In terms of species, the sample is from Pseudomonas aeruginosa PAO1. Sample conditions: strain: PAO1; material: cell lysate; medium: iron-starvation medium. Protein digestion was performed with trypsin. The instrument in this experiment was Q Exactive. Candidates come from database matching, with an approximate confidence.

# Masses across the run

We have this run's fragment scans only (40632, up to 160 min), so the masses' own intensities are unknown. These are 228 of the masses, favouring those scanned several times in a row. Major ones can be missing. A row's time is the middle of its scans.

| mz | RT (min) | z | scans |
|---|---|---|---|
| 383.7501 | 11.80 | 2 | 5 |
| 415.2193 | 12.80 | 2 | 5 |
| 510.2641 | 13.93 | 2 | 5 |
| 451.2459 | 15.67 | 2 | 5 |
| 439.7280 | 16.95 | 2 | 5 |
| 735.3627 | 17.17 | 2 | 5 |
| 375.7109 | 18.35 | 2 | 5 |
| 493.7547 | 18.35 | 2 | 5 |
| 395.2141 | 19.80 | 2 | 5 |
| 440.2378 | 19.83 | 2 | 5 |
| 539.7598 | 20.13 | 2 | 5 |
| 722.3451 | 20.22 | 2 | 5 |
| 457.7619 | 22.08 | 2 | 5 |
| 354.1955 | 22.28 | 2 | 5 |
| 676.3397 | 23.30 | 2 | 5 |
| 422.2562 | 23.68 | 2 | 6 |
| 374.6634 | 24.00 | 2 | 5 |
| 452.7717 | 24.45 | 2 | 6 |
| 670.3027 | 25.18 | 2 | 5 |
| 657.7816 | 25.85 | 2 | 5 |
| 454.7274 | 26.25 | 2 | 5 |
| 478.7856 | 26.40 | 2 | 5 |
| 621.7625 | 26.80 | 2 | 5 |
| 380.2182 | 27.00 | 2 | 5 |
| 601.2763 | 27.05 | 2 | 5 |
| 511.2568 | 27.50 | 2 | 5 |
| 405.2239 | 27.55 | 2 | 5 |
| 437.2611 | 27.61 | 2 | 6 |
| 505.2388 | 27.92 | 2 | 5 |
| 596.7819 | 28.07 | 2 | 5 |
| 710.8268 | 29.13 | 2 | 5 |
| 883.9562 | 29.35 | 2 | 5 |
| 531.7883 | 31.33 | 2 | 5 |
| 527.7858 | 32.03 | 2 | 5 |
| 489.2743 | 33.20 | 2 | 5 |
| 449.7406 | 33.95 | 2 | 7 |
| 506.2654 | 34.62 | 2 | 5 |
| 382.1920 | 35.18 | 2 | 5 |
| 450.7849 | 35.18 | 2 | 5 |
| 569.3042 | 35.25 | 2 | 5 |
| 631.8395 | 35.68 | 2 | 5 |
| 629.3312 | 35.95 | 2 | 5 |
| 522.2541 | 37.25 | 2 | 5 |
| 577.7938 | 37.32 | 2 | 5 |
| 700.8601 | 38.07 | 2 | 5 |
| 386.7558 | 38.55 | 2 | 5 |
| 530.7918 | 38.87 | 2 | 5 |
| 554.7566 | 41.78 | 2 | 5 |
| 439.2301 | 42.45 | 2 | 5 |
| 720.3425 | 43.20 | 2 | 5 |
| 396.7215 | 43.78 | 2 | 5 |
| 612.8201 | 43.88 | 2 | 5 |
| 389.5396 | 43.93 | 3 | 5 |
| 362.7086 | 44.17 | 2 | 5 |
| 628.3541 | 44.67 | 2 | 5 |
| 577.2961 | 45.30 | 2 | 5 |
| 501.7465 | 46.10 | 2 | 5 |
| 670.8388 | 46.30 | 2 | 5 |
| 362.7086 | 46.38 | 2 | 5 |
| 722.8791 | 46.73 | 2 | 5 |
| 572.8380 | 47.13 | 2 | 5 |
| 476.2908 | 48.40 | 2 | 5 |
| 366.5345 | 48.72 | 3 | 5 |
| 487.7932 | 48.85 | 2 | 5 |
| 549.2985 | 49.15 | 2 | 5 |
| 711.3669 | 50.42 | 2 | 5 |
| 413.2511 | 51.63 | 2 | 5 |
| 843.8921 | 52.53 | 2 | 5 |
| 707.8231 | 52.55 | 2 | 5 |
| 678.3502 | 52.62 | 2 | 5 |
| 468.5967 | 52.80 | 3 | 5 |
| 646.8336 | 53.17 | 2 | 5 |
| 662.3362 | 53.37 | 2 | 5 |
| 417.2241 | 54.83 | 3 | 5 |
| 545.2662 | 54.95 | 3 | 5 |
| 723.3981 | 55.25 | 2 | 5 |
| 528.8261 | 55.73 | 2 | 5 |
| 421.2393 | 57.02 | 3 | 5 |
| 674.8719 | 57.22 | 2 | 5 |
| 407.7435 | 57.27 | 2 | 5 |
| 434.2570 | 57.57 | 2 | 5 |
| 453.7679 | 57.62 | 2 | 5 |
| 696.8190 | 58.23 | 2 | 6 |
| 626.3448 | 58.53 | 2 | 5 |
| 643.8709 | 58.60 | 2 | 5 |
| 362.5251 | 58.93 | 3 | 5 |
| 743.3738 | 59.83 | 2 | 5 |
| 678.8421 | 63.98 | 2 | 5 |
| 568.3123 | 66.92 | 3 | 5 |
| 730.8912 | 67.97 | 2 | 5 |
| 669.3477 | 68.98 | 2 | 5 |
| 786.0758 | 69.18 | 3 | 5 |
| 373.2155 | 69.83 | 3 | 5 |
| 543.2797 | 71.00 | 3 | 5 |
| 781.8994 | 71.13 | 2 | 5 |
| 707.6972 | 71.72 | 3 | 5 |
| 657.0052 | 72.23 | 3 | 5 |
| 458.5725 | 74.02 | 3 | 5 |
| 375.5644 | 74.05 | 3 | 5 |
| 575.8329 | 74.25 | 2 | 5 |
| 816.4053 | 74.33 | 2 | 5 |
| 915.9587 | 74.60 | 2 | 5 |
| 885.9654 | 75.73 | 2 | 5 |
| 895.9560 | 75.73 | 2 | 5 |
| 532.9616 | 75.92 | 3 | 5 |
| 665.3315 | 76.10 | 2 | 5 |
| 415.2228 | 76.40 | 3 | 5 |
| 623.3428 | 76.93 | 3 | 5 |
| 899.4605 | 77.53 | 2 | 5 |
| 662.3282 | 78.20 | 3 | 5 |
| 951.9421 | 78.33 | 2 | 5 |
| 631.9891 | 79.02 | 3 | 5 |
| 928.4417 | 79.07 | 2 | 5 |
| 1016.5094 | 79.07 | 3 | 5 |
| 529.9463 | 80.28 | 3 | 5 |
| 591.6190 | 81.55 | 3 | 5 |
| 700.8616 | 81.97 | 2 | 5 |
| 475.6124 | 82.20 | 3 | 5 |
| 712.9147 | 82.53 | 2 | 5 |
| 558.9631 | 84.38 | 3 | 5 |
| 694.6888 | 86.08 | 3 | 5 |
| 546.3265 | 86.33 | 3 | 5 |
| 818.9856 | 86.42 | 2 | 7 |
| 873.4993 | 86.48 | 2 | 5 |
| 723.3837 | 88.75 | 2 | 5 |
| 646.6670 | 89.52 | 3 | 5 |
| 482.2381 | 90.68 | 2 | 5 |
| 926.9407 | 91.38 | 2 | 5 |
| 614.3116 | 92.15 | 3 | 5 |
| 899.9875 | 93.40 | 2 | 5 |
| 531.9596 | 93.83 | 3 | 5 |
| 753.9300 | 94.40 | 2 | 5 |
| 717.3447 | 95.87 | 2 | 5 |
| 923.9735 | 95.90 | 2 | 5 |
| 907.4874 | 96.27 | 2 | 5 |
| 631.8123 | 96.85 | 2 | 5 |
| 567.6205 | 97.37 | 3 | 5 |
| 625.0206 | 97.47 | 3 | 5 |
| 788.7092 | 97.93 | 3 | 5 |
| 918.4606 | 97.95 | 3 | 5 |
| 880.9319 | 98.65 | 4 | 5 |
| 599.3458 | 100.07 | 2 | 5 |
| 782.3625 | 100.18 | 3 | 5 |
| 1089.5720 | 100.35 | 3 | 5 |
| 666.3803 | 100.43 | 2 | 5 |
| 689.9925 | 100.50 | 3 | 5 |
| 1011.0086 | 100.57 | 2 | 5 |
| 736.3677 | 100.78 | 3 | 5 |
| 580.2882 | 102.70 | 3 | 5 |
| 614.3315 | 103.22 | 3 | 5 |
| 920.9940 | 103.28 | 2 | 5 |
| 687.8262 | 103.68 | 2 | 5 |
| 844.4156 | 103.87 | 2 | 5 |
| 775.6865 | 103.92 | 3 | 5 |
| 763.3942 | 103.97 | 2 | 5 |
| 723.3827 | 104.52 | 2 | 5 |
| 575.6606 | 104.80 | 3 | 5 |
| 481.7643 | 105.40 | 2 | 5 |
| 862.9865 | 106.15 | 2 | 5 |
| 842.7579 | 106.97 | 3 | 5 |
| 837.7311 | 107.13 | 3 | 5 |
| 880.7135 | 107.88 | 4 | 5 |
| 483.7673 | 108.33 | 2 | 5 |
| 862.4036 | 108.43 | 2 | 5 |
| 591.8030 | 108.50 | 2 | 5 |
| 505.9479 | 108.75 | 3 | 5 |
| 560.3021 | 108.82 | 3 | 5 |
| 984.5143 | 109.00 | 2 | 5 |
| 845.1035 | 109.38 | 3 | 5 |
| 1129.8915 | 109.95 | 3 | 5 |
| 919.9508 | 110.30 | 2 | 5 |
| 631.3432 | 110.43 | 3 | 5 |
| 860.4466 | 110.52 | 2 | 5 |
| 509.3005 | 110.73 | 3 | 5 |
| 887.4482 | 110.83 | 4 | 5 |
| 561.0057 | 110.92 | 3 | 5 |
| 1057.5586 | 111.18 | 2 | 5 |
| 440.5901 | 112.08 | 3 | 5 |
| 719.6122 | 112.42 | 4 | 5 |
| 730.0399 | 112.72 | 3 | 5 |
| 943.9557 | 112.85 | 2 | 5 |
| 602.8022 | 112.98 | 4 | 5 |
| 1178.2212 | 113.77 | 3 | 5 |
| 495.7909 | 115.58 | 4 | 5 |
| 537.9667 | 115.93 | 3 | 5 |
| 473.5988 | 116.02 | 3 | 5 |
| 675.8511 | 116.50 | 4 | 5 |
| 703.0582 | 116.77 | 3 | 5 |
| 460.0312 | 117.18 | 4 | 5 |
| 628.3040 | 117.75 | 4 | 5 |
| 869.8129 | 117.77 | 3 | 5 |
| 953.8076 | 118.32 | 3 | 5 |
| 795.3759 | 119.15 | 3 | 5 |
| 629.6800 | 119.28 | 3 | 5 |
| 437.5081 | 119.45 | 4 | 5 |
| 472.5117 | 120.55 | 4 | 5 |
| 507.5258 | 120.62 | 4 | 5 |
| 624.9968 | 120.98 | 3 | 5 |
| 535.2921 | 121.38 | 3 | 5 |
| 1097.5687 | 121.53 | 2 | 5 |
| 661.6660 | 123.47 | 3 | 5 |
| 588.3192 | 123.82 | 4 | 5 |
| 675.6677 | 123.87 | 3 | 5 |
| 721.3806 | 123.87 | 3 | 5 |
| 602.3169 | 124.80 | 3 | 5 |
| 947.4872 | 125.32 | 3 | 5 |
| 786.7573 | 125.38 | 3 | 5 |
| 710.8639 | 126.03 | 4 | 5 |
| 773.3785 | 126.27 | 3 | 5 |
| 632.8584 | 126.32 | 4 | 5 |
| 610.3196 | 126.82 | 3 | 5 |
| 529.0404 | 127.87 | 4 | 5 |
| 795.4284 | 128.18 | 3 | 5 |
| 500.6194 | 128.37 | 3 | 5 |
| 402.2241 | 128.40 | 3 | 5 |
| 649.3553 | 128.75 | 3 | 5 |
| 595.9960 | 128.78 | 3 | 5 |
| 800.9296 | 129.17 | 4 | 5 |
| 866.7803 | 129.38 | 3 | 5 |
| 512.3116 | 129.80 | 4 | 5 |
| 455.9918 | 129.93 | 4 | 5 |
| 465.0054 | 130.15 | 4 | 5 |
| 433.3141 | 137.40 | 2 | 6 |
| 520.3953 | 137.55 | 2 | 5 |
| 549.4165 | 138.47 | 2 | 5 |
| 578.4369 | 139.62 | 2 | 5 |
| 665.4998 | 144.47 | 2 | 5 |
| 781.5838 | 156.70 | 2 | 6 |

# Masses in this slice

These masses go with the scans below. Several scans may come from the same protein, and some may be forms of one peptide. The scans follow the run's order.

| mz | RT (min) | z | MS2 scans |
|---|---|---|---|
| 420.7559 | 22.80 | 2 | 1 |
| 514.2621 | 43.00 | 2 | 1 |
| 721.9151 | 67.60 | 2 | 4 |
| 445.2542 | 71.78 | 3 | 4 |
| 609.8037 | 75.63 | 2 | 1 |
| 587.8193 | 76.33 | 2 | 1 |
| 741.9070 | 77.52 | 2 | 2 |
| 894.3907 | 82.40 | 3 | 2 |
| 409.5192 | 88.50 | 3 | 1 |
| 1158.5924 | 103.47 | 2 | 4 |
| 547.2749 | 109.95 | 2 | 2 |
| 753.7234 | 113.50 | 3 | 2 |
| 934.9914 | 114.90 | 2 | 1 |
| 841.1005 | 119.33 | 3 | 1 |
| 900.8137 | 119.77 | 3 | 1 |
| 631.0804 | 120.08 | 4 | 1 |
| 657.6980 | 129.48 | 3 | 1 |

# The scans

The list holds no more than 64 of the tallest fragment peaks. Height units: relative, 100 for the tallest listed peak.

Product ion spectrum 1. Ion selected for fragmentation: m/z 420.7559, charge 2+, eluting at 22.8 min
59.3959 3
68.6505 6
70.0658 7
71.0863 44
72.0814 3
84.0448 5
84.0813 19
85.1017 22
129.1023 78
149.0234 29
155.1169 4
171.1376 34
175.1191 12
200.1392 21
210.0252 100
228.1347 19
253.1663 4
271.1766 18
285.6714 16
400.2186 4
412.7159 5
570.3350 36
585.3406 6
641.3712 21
Explained peaks: 175.1191 y1, 570.3350 y6, 285.6714 y6++, 641.3712 y7, 200.1392 b2, 271.1766 b3, 253.1663 b3-H2O, 228.1347 internal-GGL, 70.0658 imm(P), 84.0813 imm(K-NH3)
Assignment: AKAPAGGLR
Certainty: 0.90
Source protein: UDP-N-acetylglucosamine 1-carboxyvinyltransferase (murA, Q9HVW7)

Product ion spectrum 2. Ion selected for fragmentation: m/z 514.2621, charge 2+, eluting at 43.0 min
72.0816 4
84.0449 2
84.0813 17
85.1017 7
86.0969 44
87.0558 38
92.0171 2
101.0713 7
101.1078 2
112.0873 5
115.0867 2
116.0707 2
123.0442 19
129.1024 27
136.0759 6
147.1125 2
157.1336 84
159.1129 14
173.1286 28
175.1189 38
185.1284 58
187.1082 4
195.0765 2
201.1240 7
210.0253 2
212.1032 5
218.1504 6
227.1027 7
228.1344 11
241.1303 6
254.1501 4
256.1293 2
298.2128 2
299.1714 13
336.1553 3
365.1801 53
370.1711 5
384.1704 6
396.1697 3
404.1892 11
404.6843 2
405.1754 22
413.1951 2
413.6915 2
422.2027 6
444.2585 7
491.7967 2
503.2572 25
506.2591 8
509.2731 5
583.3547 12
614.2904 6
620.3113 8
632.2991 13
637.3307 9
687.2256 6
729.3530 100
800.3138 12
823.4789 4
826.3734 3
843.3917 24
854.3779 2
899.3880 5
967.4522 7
Explained peaks: 175.1189 y1, 404.1892 y3, 503.2572 y4, 632.2991 y5, 729.3530 y6, 365.1801 y6++, 843.3917 y7, 422.2027 y7++, 185.1284 b2, 299.1714 b3, 614.2904 y5-H2O, 826.3734 y7-NH3, 413.1951 y7-H2O++, 413.6915 y7-NH3++, 157.1336 a2, 212.1032 internal-NP, 227.1027 internal-PE, 228.1344 internal-LN, 72.0816 imm(V), 84.0449 imm(E-H2O), 86.0969 imm(L/I), 87.0558 imm(N), 112.0873 imm(R-NH3)
Assignment: ALNPEVNDR
Certainty: 0.99
Source protein: Exodeoxyribonuclease III (xthA, Q9I0T9)

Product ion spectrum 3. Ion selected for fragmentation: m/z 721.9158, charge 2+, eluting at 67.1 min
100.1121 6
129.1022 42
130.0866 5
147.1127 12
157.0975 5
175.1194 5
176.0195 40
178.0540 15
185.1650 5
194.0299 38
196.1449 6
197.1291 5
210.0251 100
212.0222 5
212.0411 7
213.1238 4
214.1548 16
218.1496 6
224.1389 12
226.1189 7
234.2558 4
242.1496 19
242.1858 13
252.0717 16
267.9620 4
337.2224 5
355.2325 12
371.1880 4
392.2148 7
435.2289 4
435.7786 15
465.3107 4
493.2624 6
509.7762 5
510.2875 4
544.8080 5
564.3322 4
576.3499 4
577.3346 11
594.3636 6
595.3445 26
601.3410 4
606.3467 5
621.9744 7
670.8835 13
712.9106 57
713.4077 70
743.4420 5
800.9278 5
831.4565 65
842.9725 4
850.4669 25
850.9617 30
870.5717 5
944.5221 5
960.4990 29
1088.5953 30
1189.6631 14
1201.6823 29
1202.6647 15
Explained peaks: 147.1127 y1, 218.1496 y2, 392.2148 y4, 493.2624 y5, 606.3467 y6, 831.4565 y8, 960.4990 y9, 1088.5953 y10, 544.8080 y10++, 1201.6823 y11, 601.3410 y11++, 242.1496 b2, 355.2325 b3, 129.1022 y1-H2O, 130.0866 y1-NH3, 224.1389 b2-H2O, 337.2224 b3-H2O, 594.3636 b5-H2O, 595.3445 b5-NH3, 214.1548 a2, 712.9106 precursor-H2O++, 713.4077 precursor-NH3++, 226.1189 internal-PQ, 242.1858 internal-LK
Assignment: QLLKEPQLTSSAK
Certainty: 0.99
Source protein: ATP synthase subunit delta (atpH, Q9HT17)

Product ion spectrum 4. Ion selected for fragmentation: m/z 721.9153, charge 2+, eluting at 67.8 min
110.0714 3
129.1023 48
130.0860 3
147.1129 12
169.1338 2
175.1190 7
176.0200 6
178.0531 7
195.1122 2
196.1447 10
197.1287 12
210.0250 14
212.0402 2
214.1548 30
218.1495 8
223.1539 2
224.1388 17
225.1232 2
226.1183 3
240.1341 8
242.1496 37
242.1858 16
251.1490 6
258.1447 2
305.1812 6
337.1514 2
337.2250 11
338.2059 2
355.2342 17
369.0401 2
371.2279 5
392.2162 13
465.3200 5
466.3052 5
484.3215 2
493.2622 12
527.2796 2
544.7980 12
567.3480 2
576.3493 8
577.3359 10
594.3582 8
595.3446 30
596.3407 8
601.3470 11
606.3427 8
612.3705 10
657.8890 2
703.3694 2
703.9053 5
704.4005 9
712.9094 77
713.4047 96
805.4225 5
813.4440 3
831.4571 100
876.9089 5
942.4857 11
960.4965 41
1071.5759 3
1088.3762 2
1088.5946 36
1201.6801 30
Same precursor as scan 3. Shared peaks include that scan's y5, y6, y8, y9, y10, y10++, y11 and y11++.
Explained peaks: 147.1129 y1, 218.1495 y2, 305.1812 y3, 392.2162 y4, 493.2622 y5, 606.3427 y6, 831.4571 y8, 960.4965 y9, 1088.5946 y10, 544.7980 y10++, 1201.6801 y11, 601.3470 y11++, 657.8890 y12++, 242.1496 b2, 355.2342 b3, 612.3705 b5, 129.1023 y1-H2O, 130.0860 y1-NH3, 813.4440 y8-H2O, 942.4857 y9-H2O, 1071.5759 y10-NH3, 224.1388 b2-H2O, 225.1232 b2-NH3, 337.2250 b3-H2O, 338.2059 b3-NH3, 465.3200 b4-H2O, 466.3052 b4-NH3, 594.3582 b5-H2O, 595.3446 b5-NH3, 214.1548 a2, 712.9094 precursor-H2O++, 713.4047 precursor-NH3++, 226.1183 internal-PQ, 240.1341 internal-KE-H2O, 242.1858 internal-LK, 258.1447 internal-KE, 371.2279 internal-LKE, 527.2796 internal-PQLTS
Assignment: QLLKEPQLTSSAK
Certainty: 0.99
Source protein: ATP synthase subunit delta (atpH, Q9HT17)

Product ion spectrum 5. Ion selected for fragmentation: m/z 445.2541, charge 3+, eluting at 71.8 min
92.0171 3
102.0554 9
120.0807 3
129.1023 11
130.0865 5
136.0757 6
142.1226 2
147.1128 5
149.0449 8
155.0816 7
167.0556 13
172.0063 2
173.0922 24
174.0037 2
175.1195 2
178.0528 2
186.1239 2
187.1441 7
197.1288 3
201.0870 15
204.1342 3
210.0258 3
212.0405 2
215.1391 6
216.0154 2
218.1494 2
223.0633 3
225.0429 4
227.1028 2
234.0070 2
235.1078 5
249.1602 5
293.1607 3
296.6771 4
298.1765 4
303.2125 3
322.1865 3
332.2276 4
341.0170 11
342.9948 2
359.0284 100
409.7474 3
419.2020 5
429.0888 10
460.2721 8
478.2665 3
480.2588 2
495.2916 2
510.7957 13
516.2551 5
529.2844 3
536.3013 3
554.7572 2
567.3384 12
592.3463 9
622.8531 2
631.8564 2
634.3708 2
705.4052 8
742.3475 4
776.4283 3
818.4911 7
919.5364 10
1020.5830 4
Explained peaks: 147.1128 y1, 218.1494 y2, 478.2665 y4, 634.3708 y5, 705.4052 y6, 818.4911 y7, 409.7474 y7++, 919.5364 y8, 460.2721 y8++, 1020.5830 y9, 510.7957 y9++, 567.3384 y10++, 631.8564 y11++, 201.0870 b2, 129.1023 y1-H2O, 130.0865 y1-NH3, 622.8531 y11-H2O++, 173.0922 a2, 102.0554 imm(E), 136.0757 imm(Y)
Assignment: AELTTLARPYAK
Certainty: 0.99
Source protein: ATP synthase subunit delta (atpH, Q9HT17)

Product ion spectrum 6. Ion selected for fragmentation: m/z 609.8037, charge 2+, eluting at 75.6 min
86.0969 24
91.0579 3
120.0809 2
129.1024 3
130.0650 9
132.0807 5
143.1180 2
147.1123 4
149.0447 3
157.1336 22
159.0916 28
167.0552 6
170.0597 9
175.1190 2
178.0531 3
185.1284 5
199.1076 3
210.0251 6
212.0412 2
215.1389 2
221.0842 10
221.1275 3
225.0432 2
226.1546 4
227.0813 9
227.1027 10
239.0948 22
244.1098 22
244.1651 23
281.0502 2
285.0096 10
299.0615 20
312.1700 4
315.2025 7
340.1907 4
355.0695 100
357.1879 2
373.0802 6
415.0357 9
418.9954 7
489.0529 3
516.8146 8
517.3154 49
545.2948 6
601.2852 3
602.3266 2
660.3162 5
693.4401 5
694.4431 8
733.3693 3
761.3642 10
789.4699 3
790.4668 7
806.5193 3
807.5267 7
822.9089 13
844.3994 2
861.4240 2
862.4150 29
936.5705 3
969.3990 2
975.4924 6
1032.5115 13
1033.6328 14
Explained peaks: 147.1123 y1, 862.4150 y7, 975.4924 y8, 1032.5115 y9, 244.1098 b2, 357.1879 b3, 129.1024 y1-H2O, 844.3994 y7-H2O, 601.2852 precursor-NH3++, 86.0969 imm(L/I), 159.0916 imm(W)
Assignment: WGIYDRGHSK
Certainty: 0.90
Source protein: Organic solvent-tolerant lipase (Q5EUE2)

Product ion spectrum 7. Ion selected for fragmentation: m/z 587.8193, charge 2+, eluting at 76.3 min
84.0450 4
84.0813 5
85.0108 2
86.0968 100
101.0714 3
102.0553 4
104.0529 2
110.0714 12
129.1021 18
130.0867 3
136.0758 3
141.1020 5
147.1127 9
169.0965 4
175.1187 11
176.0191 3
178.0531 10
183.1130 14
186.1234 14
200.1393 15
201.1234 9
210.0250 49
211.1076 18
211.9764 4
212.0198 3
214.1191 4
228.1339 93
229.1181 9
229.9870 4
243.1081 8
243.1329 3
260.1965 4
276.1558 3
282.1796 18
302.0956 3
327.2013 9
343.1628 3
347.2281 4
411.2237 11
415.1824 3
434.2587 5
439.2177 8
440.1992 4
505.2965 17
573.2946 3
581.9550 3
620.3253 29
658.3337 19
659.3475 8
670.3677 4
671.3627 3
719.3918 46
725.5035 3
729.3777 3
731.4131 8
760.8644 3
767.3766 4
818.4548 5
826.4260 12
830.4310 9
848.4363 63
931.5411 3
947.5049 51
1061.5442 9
Explained peaks: 147.1127 y1, 260.1965 y2, 347.2281 y3, 434.2587 y4, 505.2965 y5, 620.3253 y6, 719.3918 y7, 848.4363 y8, 947.5049 y9, 1061.5442 y10, 228.1339 b2, 327.2013 b3, 129.1021 y1-H2O, 130.0867 y1-NH3, 830.4310 y8-H2O, 211.1076 b2-NH3, 439.2177 b4-NH3, 200.1393 a2, 183.1130 internal-SI-H2O, 186.1234 internal-NV-CO, 201.1234 internal-SI, 214.1191 internal-NV, 229.1181 internal-VE, 343.1628 internal-NVE, 415.1824 internal-EVDA, 84.0450 imm(E-H2O), 84.0813 imm(K-NH3), 86.0968 imm(L/I), 102.0553 imm(E)
Assignment: LNVEVDASSIK
Certainty: 0.99
Source protein: UDP-N-acetylglucosamine 1-carboxyvinyltransferase (murA, Q9HVW7)

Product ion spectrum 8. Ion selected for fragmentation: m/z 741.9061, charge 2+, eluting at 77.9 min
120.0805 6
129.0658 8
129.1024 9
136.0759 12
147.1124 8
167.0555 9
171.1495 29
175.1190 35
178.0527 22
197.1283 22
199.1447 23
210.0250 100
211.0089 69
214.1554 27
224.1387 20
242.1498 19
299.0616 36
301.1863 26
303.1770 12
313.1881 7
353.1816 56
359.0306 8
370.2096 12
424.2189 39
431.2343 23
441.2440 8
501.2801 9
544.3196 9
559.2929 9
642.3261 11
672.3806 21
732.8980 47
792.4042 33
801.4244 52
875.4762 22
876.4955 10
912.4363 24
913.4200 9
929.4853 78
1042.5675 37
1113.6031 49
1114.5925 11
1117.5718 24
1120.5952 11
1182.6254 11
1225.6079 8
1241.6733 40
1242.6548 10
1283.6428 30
Explained peaks: 175.1190 y1, 303.1770 y2, 431.2343 y3, 544.3196 y4, 672.3806 y5, 801.4244 y6, 929.4853 y7, 1042.5675 y8, 1113.6031 y9, 1241.6733 y10, 242.1498 b2, 370.2096 b3, 441.2440 b4, 224.1387 b2-H2O, 353.1816 b3-NH3, 424.2189 b4-NH3, 214.1554 a2, 732.8980 precursor-H2O++, 313.1881 internal-LQA
Assignment: QLQALQEQLQQR
Certainty: 0.99
Source protein: FimV N-terminal domain-containing protein (PA3340, Q9HYQ5)

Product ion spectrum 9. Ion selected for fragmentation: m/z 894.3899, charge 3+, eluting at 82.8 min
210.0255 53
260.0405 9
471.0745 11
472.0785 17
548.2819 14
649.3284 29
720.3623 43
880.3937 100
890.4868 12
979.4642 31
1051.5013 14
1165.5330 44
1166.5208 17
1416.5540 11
Explained peaks: -
Assignment: none found

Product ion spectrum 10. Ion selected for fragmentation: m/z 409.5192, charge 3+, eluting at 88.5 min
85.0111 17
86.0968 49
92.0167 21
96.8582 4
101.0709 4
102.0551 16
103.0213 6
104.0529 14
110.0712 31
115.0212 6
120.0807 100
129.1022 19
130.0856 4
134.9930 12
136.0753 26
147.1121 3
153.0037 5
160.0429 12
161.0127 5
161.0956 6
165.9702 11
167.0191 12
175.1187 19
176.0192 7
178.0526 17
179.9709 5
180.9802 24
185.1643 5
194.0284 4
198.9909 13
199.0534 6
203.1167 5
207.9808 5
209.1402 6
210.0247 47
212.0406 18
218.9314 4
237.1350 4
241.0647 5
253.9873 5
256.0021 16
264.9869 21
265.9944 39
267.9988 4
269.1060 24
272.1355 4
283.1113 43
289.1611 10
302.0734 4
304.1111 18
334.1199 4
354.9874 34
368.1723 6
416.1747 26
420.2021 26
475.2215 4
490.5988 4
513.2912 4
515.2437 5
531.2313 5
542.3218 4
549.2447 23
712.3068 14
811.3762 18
Explained peaks: 175.1187 y1, 289.1611 y2, 420.2021 y3, 549.2447 y4, 712.3068 y5, 811.3762 y6, 416.1747 b3, 515.2437 b4, 272.1355 y2-NH3, 531.2313 y4-H2O, 368.1723 internal-MHV, 102.0551 imm(E), 104.0529 imm(M), 110.0712 imm(H), 120.0807 imm(F), 136.0753 imm(Y)
Assignment: FMHVYEMNR
Certainty: 0.99
Source protein: UDP-N-acetylglucosamine 1-carboxyvinyltransferase (murA, Q9HVW7)

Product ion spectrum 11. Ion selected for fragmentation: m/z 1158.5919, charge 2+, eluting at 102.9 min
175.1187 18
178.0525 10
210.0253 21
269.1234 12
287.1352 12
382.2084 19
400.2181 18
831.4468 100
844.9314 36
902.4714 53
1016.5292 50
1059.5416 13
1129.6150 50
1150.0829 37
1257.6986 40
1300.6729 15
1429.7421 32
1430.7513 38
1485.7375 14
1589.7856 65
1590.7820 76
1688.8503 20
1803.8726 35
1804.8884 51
Explained peaks: 175.1187 y1, 831.4468 y7, 902.4714 y8, 1016.5292 y9, 1129.6150 y10, 1257.6986 y11, 1429.7421 y13, 1589.7856 y14, 1688.8503 y15, 844.9314 y15++, 1803.8726 y16, 287.1352 b3, 400.2181 b4, 1300.6729 b12, 1485.7375 b14, 269.1234 b3-H2O, 382.2084 b4-H2O, 1150.0829 precursor-NH3++, 1430.7513 y13 M+1, 1590.7820 y14 M+1, 1804.8884 y16 M+1
Assignment: AQSLIDVC[+57.0215]GDKLNAPAQNFVR
Certainty: 0.99
Source protein: ATP synthase subunit delta (atpH, Q9HT17)

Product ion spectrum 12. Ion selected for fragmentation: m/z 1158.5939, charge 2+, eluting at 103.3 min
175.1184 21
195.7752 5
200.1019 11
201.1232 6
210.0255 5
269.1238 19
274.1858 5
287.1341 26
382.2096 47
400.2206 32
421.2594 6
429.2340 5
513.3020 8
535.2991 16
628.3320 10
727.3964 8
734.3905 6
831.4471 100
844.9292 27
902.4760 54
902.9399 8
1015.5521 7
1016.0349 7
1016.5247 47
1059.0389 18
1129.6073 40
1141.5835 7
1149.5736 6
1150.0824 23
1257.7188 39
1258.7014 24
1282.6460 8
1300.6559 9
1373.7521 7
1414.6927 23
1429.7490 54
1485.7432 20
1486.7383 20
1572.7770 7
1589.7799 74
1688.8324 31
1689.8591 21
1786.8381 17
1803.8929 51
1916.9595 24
The same precursor as scan 11 and at about the same time. The peaks in common include that scan's y9, y10, y11, y13, y14, y15, y15++ and y16.
Explained peaks: 175.1184 y1, 274.1858 y2, 421.2594 y3, 535.2991 y4, 734.3905 y6, 831.4471 y7, 902.4760 y8, 1016.5247 y9, 1129.6073 y10, 1257.7188 y11, 1429.7490 y13, 1589.7799 y14, 1688.8324 y15, 844.9292 y15++, 1803.8929 y16, 1916.9595 y17, 1059.0389 y19++, 200.1019 b2, 287.1341 b3, 400.2206 b4, 513.3020 b5, 628.3320 b6, 727.3964 b7, 1300.6559 b12, 1414.6927 b13, 1485.7432 b14, 1572.7770 y14-NH3, 1786.8381 y16-NH3, 269.1238 b3-H2O, 382.2096 b4-H2O, 1282.6460 b12-H2O, 1149.5736 precursor-H2O++, 1150.0824 precursor-NH3++, 201.1232 internal-SL, 429.2340 internal-SLID, 1486.7383 b14 M+1
Assignment: AQSLIDVC[+57.0215]GDKLNAPAQNFVR
Certainty: 0.99
Source protein: ATP synthase subunit delta (atpH, Q9HT17)

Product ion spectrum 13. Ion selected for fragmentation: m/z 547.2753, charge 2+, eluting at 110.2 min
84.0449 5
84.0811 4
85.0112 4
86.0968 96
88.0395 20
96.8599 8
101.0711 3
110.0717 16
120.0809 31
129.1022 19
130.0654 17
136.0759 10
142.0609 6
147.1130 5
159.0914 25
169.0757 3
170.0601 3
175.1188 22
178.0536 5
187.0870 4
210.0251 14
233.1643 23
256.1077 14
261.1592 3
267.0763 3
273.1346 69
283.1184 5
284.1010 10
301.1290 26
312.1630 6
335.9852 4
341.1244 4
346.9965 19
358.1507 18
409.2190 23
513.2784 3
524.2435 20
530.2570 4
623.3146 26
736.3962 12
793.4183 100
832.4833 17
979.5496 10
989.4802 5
Explained peaks: 175.1188 y1, 409.2190 y3, 524.2435 y4, 623.3146 y5, 312.1630 y5++, 736.3962 y6, 793.4183 y7, 301.1290 b2, 358.1507 b3, 283.1184 b2-H2O, 284.1010 b2-NH3, 341.1244 b3-NH3, 273.1346 a2, 86.0968 imm(L/I), 88.0395 imm(D), 120.0809 imm(F), 159.0914 imm(W)
Assignment: NWGLVDSFR
Certainty: 0.99
Source protein: Exodeoxyribonuclease III (xthA, Q9I0T9)

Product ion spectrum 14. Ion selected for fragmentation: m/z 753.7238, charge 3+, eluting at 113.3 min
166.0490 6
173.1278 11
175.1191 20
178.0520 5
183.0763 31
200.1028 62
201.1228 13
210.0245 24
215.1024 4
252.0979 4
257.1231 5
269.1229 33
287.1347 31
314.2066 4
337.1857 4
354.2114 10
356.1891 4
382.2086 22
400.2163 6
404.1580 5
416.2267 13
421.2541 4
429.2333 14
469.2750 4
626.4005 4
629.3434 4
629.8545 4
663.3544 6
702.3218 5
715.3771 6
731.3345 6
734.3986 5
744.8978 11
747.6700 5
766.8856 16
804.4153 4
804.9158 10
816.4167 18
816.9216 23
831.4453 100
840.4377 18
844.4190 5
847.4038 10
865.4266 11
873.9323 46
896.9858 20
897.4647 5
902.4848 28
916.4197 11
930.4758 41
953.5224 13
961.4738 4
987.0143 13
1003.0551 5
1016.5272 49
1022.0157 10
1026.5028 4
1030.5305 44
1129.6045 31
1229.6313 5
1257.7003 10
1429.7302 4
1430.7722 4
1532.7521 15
Against scan 11, this peptide measures about 57.02 Da lighter. The peaks in common include scan 11's b4, y1, y7, y8, y9, y10, y11 and y13. Moved by the same mass, divided by the ion's charge: scan 11's y14 to 1532.7521, y15++ to 816.4167.
Explained peaks: 175.1191 y1, 421.2541 y3, 663.3544 y5, 734.3986 y6, 831.4453 y7, 416.2267 y7++, 902.4848 y8, 1016.5272 y9, 1129.6045 y10, 1257.7003 y11, 1429.7302 y13, 715.3771 y13++, 1532.7521 y14, 766.8856 y14++, 816.4167 y15++, 873.9323 y16++, 930.4758 y17++, 987.0143 y18++, 1030.5305 y19++, 200.1028 b2, 287.1347 b3, 400.2163 b4, 865.4266 y16-NH3++, 1022.0157 y19-NH3++, 183.0763 b2-NH3, 269.1229 b3-H2O, 382.2086 b4-H2O, 173.1278 internal-SL-CO, 201.1228 internal-SL, 215.1024 internal-DV, 314.2066 internal-SLI, 404.1580 internal-CGDK, 429.2333 internal-SLID, 816.9216 y15++ M+1
Assignment: AQSLIDVCGDKLNAPAQNFVR
Certainty: 0.99
Source protein: ATP synthase subunit delta (atpH, Q9HT17)

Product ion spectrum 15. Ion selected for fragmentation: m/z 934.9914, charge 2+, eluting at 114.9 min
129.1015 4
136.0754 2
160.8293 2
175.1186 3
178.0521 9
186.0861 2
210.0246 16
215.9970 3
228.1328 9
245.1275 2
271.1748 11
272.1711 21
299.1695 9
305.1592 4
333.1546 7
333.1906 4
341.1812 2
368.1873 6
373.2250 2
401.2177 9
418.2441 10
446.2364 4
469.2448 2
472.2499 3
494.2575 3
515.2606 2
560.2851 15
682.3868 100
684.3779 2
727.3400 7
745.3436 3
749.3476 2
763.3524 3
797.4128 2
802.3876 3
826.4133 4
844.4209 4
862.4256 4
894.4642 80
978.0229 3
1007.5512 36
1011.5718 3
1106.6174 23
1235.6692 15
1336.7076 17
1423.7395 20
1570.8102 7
Explained peaks: 175.1186 y1, 272.1711 y2, 401.2177 y3, 472.2499 y4, 682.3868 y6, 797.4128 y7, 894.4642 y8, 1007.5512 y9, 1106.6174 y10, 1235.6692 y11, 1336.7076 y12, 1423.7395 y13, 1570.8102 y14, 228.1328 b3, 299.1695 b4, 446.2364 b5, 763.3524 b8, 862.4256 b9, 515.2606 b6-H2O, 745.3436 b8-H2O, 844.4209 b9-H2O, 271.1748 a4, 418.2441 a5, 186.0861 internal-GGA, 333.1546 internal-GGAF, 494.2575 internal-PDPIA
Assignment: LGGAFSTEVLPDPIAEPR
Certainty: 0.99
Source protein: Protein nucleotidyltransferase YdiU (ydiU, Q9HUE6)

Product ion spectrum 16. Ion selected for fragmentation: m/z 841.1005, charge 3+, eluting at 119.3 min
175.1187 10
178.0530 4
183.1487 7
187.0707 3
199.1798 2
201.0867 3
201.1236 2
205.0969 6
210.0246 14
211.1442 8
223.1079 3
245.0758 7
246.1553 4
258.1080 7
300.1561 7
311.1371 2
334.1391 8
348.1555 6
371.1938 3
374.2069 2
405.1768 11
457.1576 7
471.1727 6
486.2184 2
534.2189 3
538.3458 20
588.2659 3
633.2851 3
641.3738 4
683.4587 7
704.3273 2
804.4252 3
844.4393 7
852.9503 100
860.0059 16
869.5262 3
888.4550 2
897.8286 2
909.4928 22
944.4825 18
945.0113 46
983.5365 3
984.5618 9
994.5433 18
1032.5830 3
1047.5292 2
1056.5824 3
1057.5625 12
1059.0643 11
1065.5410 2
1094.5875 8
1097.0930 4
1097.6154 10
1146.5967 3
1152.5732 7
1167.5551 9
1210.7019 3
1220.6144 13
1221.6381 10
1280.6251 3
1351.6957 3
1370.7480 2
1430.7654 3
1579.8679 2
Explained peaks: 175.1187 y1, 538.3458 y4, 804.4252 y15++, 852.9503 y16++, 909.4928 y17++, 945.0113 y18++, 994.5433 y19++, 1059.0643 y20++, 1094.5875 y21++, 205.0969 b2, 334.1391 b3, 405.1768 b4, 534.2189 b5, 633.2851 b6, 704.3273 b7, 844.4393 y16-NH3++, 183.1487 internal-LP-CO, 187.0707 internal-GE, 201.0867 internal-EA, 211.1442 internal-LP, 258.1080 internal-GEA, 300.1561 internal-AEV, 371.1938 internal-AEVA
Assignment: FGEAEVALPGGC[+57.0215]AIGSRPVDLHIR
Certainty: 0.90
Source protein: UDP-N-acetylglucosamine 1-carboxyvinyltransferase (murA, Q9HVW7)
Looks chimeric with: SYPIYIGENLLGDAR [z=2] - 246.1553 y2, 348.1555 b3, 944.4825 y9, 1057.5625 y10, 1430.7654 y13

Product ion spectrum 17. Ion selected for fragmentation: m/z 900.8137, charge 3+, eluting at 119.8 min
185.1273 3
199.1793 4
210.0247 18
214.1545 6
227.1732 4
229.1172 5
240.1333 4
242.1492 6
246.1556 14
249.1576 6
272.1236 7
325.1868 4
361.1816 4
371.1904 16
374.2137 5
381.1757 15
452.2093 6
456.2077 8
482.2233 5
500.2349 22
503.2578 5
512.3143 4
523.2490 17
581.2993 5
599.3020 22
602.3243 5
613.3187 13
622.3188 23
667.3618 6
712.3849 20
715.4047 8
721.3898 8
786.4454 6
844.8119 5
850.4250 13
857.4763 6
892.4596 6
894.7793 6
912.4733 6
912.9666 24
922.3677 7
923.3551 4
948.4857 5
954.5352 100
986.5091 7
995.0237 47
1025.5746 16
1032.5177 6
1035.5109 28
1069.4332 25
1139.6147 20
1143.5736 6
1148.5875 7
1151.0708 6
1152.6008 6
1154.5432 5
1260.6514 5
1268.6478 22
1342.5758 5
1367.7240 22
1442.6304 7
Explained peaks: 374.2137 y3, 503.2578 y4, 602.3243 y5, 715.4047 y6, 786.4454 y7, 857.4763 y8, 954.5352 y9, 1025.5746 y10, 1139.6147 y11, 1268.6478 y12, 1367.7240 y13, 995.0237 y20++, 272.1236 b3, 371.1904 b4, 500.2349 b5, 599.3020 b6, 712.3849 b7, 986.5091 y20-NH3++, 482.2233 b5-H2O, 185.1273 internal-AL, 229.1172 internal-VE, 240.1333 internal-APA, 242.1492 internal-AAV, 381.1757 internal-PPAD, 452.2093 internal-PPADA, 523.2490 internal-PPADAA
Assignment: EAAVEVLPPADAAVVENAPAALVEAQR
Certainty: 0.99
Source protein: FimV N-terminal domain-containing protein (PA3340, Q9HYQ5)

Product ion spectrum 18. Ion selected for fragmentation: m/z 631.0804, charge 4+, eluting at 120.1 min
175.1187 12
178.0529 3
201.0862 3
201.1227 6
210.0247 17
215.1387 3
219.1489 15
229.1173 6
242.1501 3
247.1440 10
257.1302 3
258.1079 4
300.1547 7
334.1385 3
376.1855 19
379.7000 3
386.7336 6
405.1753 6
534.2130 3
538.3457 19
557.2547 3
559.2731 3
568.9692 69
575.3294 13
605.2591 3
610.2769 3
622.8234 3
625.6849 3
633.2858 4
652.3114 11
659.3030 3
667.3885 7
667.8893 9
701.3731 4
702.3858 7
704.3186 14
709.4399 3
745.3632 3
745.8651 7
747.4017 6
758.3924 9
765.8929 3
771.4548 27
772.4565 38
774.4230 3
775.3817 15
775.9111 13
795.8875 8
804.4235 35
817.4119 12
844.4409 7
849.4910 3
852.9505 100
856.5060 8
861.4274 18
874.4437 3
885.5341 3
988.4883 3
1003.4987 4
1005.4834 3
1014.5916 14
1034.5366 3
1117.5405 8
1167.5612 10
The same neutral mass as scan 16, at another charge. Recurring here: that scan's b4, b5, b6, b7, y1, y4, y15++ and y16++.
Explained peaks: 175.1187 y1, 538.3457 y4, 849.4910 y7, 575.3294 y10++, 667.3885 y12++, 747.4017 y13++, 775.9111 y14++, 804.4235 y15++, 852.9505 y16++, 568.9692 y16+++, 334.1385 b3, 405.1753 b4, 534.2130 b5, 633.2858 b6, 704.3186 b7, 817.4119 b8, 1117.5405 b22++, 745.3632 b22+++, 844.4409 y16-NH3++, 201.0862 internal-EA, 201.1227 internal-EV-CO, 229.1173 internal-EV, 242.1501 internal-AIG, 258.1079 internal-GEA, 300.1547 internal-AEV, 667.8893 y12++ M+1
Assignment: FGEAEVALPGGC[+57.0215]AIGSRPVDLHIR
Certainty: 0.99
Source protein: UDP-N-acetylglucosamine 1-carboxyvinyltransferase (murA, Q9HVW7)

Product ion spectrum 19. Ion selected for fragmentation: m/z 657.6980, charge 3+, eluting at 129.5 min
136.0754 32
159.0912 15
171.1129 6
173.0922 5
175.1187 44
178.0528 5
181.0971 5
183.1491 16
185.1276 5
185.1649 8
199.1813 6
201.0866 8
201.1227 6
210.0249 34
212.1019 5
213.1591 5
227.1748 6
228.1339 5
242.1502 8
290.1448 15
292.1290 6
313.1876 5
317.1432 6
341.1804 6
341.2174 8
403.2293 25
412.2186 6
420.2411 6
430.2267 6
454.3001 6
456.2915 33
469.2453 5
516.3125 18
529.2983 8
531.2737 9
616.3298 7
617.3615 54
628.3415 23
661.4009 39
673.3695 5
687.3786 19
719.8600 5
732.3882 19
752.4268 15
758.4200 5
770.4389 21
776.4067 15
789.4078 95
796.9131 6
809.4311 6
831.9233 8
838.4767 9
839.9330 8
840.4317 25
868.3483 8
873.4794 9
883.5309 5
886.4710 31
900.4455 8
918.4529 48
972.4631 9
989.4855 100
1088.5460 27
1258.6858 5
Explained peaks: 175.1187 y1, 290.1448 y2, 403.2293 y3, 516.3125 y4, 617.3615 y5, 732.3882 y6, 789.4078 y7, 918.4529 y8, 989.4855 y9, 1088.5460 y10, 317.1432 b4, 430.2267 b5, 529.2983 b6, 770.4389 b9, 883.5309 b10, 900.4455 y8-H2O, 972.4631 y9-NH3, 212.1019 b3-H2O, 412.2186 b5-H2O, 752.4268 b9-H2O, 171.1129 internal-GL, 173.0922 internal-AE-CO, 185.1276 internal-IA, 185.1649 internal-LV-CO, 199.1813 internal-LI-CO, 201.0866 internal-AE, 201.1227 internal-SL, 213.1591 internal-LV, 227.1748 internal-LI, 242.1502 internal-IAG, 341.2174 internal-VIAG
Assignment: ASASLVIAGLVAEGDTLIDR
Certainty: 0.99
Source protein: UDP-N-acetylglucosamine 1-carboxyvinyltransferase (murA, Q9HVW7)

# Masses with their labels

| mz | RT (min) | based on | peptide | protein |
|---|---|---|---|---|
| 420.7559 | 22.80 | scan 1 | AKAPAGGLR | murA |
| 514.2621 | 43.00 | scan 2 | ALNPEVNDR | xthA |
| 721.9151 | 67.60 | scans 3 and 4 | QLLKEPQLTSSAK | atpH |
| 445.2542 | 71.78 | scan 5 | AELTTLARPYAK | atpH |
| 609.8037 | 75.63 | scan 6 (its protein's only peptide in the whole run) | WGIYDRGHSK | Organic solvent-tolerant lipase (Q5EUE2) (rests on one peptide) |
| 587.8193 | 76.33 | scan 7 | LNVEVDASSIK | murA |
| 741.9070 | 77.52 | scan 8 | QLQALQEQLQQR | FimV N-terminal domain-containing protein (Q9HYQ5) |
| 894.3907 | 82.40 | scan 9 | unknown | - |
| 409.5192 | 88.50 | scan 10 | FMHVYEMNR | murA |
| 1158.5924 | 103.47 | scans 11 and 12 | AQSLIDVC[+57.0215]GDKLNAPAQNFVR | atpH |
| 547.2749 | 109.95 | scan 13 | NWGLVDSFR | xthA |
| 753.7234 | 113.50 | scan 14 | AQSLIDVCGDKLNAPAQNFVR | atpH |
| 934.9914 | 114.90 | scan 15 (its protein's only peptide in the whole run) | LGGAFSTEVLPDPIAEPR | ydiU (rests on one peptide) |
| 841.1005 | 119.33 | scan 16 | FGEAEVALPGGC[+57.0215]AIGSRPVDLHIR | murA |
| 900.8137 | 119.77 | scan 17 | EAAVEVLPPADAAVVENAPAALVEAQR | FimV N-terminal domain-containing protein (Q9HYQ5) |
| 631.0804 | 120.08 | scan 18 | FGEAEVALPGGC[+57.0215]AIGSRPVDLHIR | murA |
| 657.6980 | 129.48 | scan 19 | ASASLVIAGLVAEGDTLIDR | murA |

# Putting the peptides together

- Scans 1, 7, 10, 16, 18 and 19: 5 peptides of UDP-N-acetylglucosamine 1-carboxyvinyltransferase (murA, Q9HVW7). These scans cover residues 70-80, 106-129, 147-155, 335-343 and 375-394 of its 421 residues.
- Scans 2 and 13: 2 peptides of Exodeoxyribonuclease III (xthA, Q9I0T9). These scans cover residues 193-210 of its 270 residues.
- Scans 3, 4, 5, 11, 12 and 14: 3 peptides of ATP synthase subunit delta (atpH, Q9HT17). These scans cover residues 2-13 and 46-79 of its 178 residues.
- Scans 8 and 17: 2 peptides of FimV N-terminal domain-containing protein (PA3340, Q9HYQ5). These scans cover residues 246-272 and 298-309 of its 682 residues.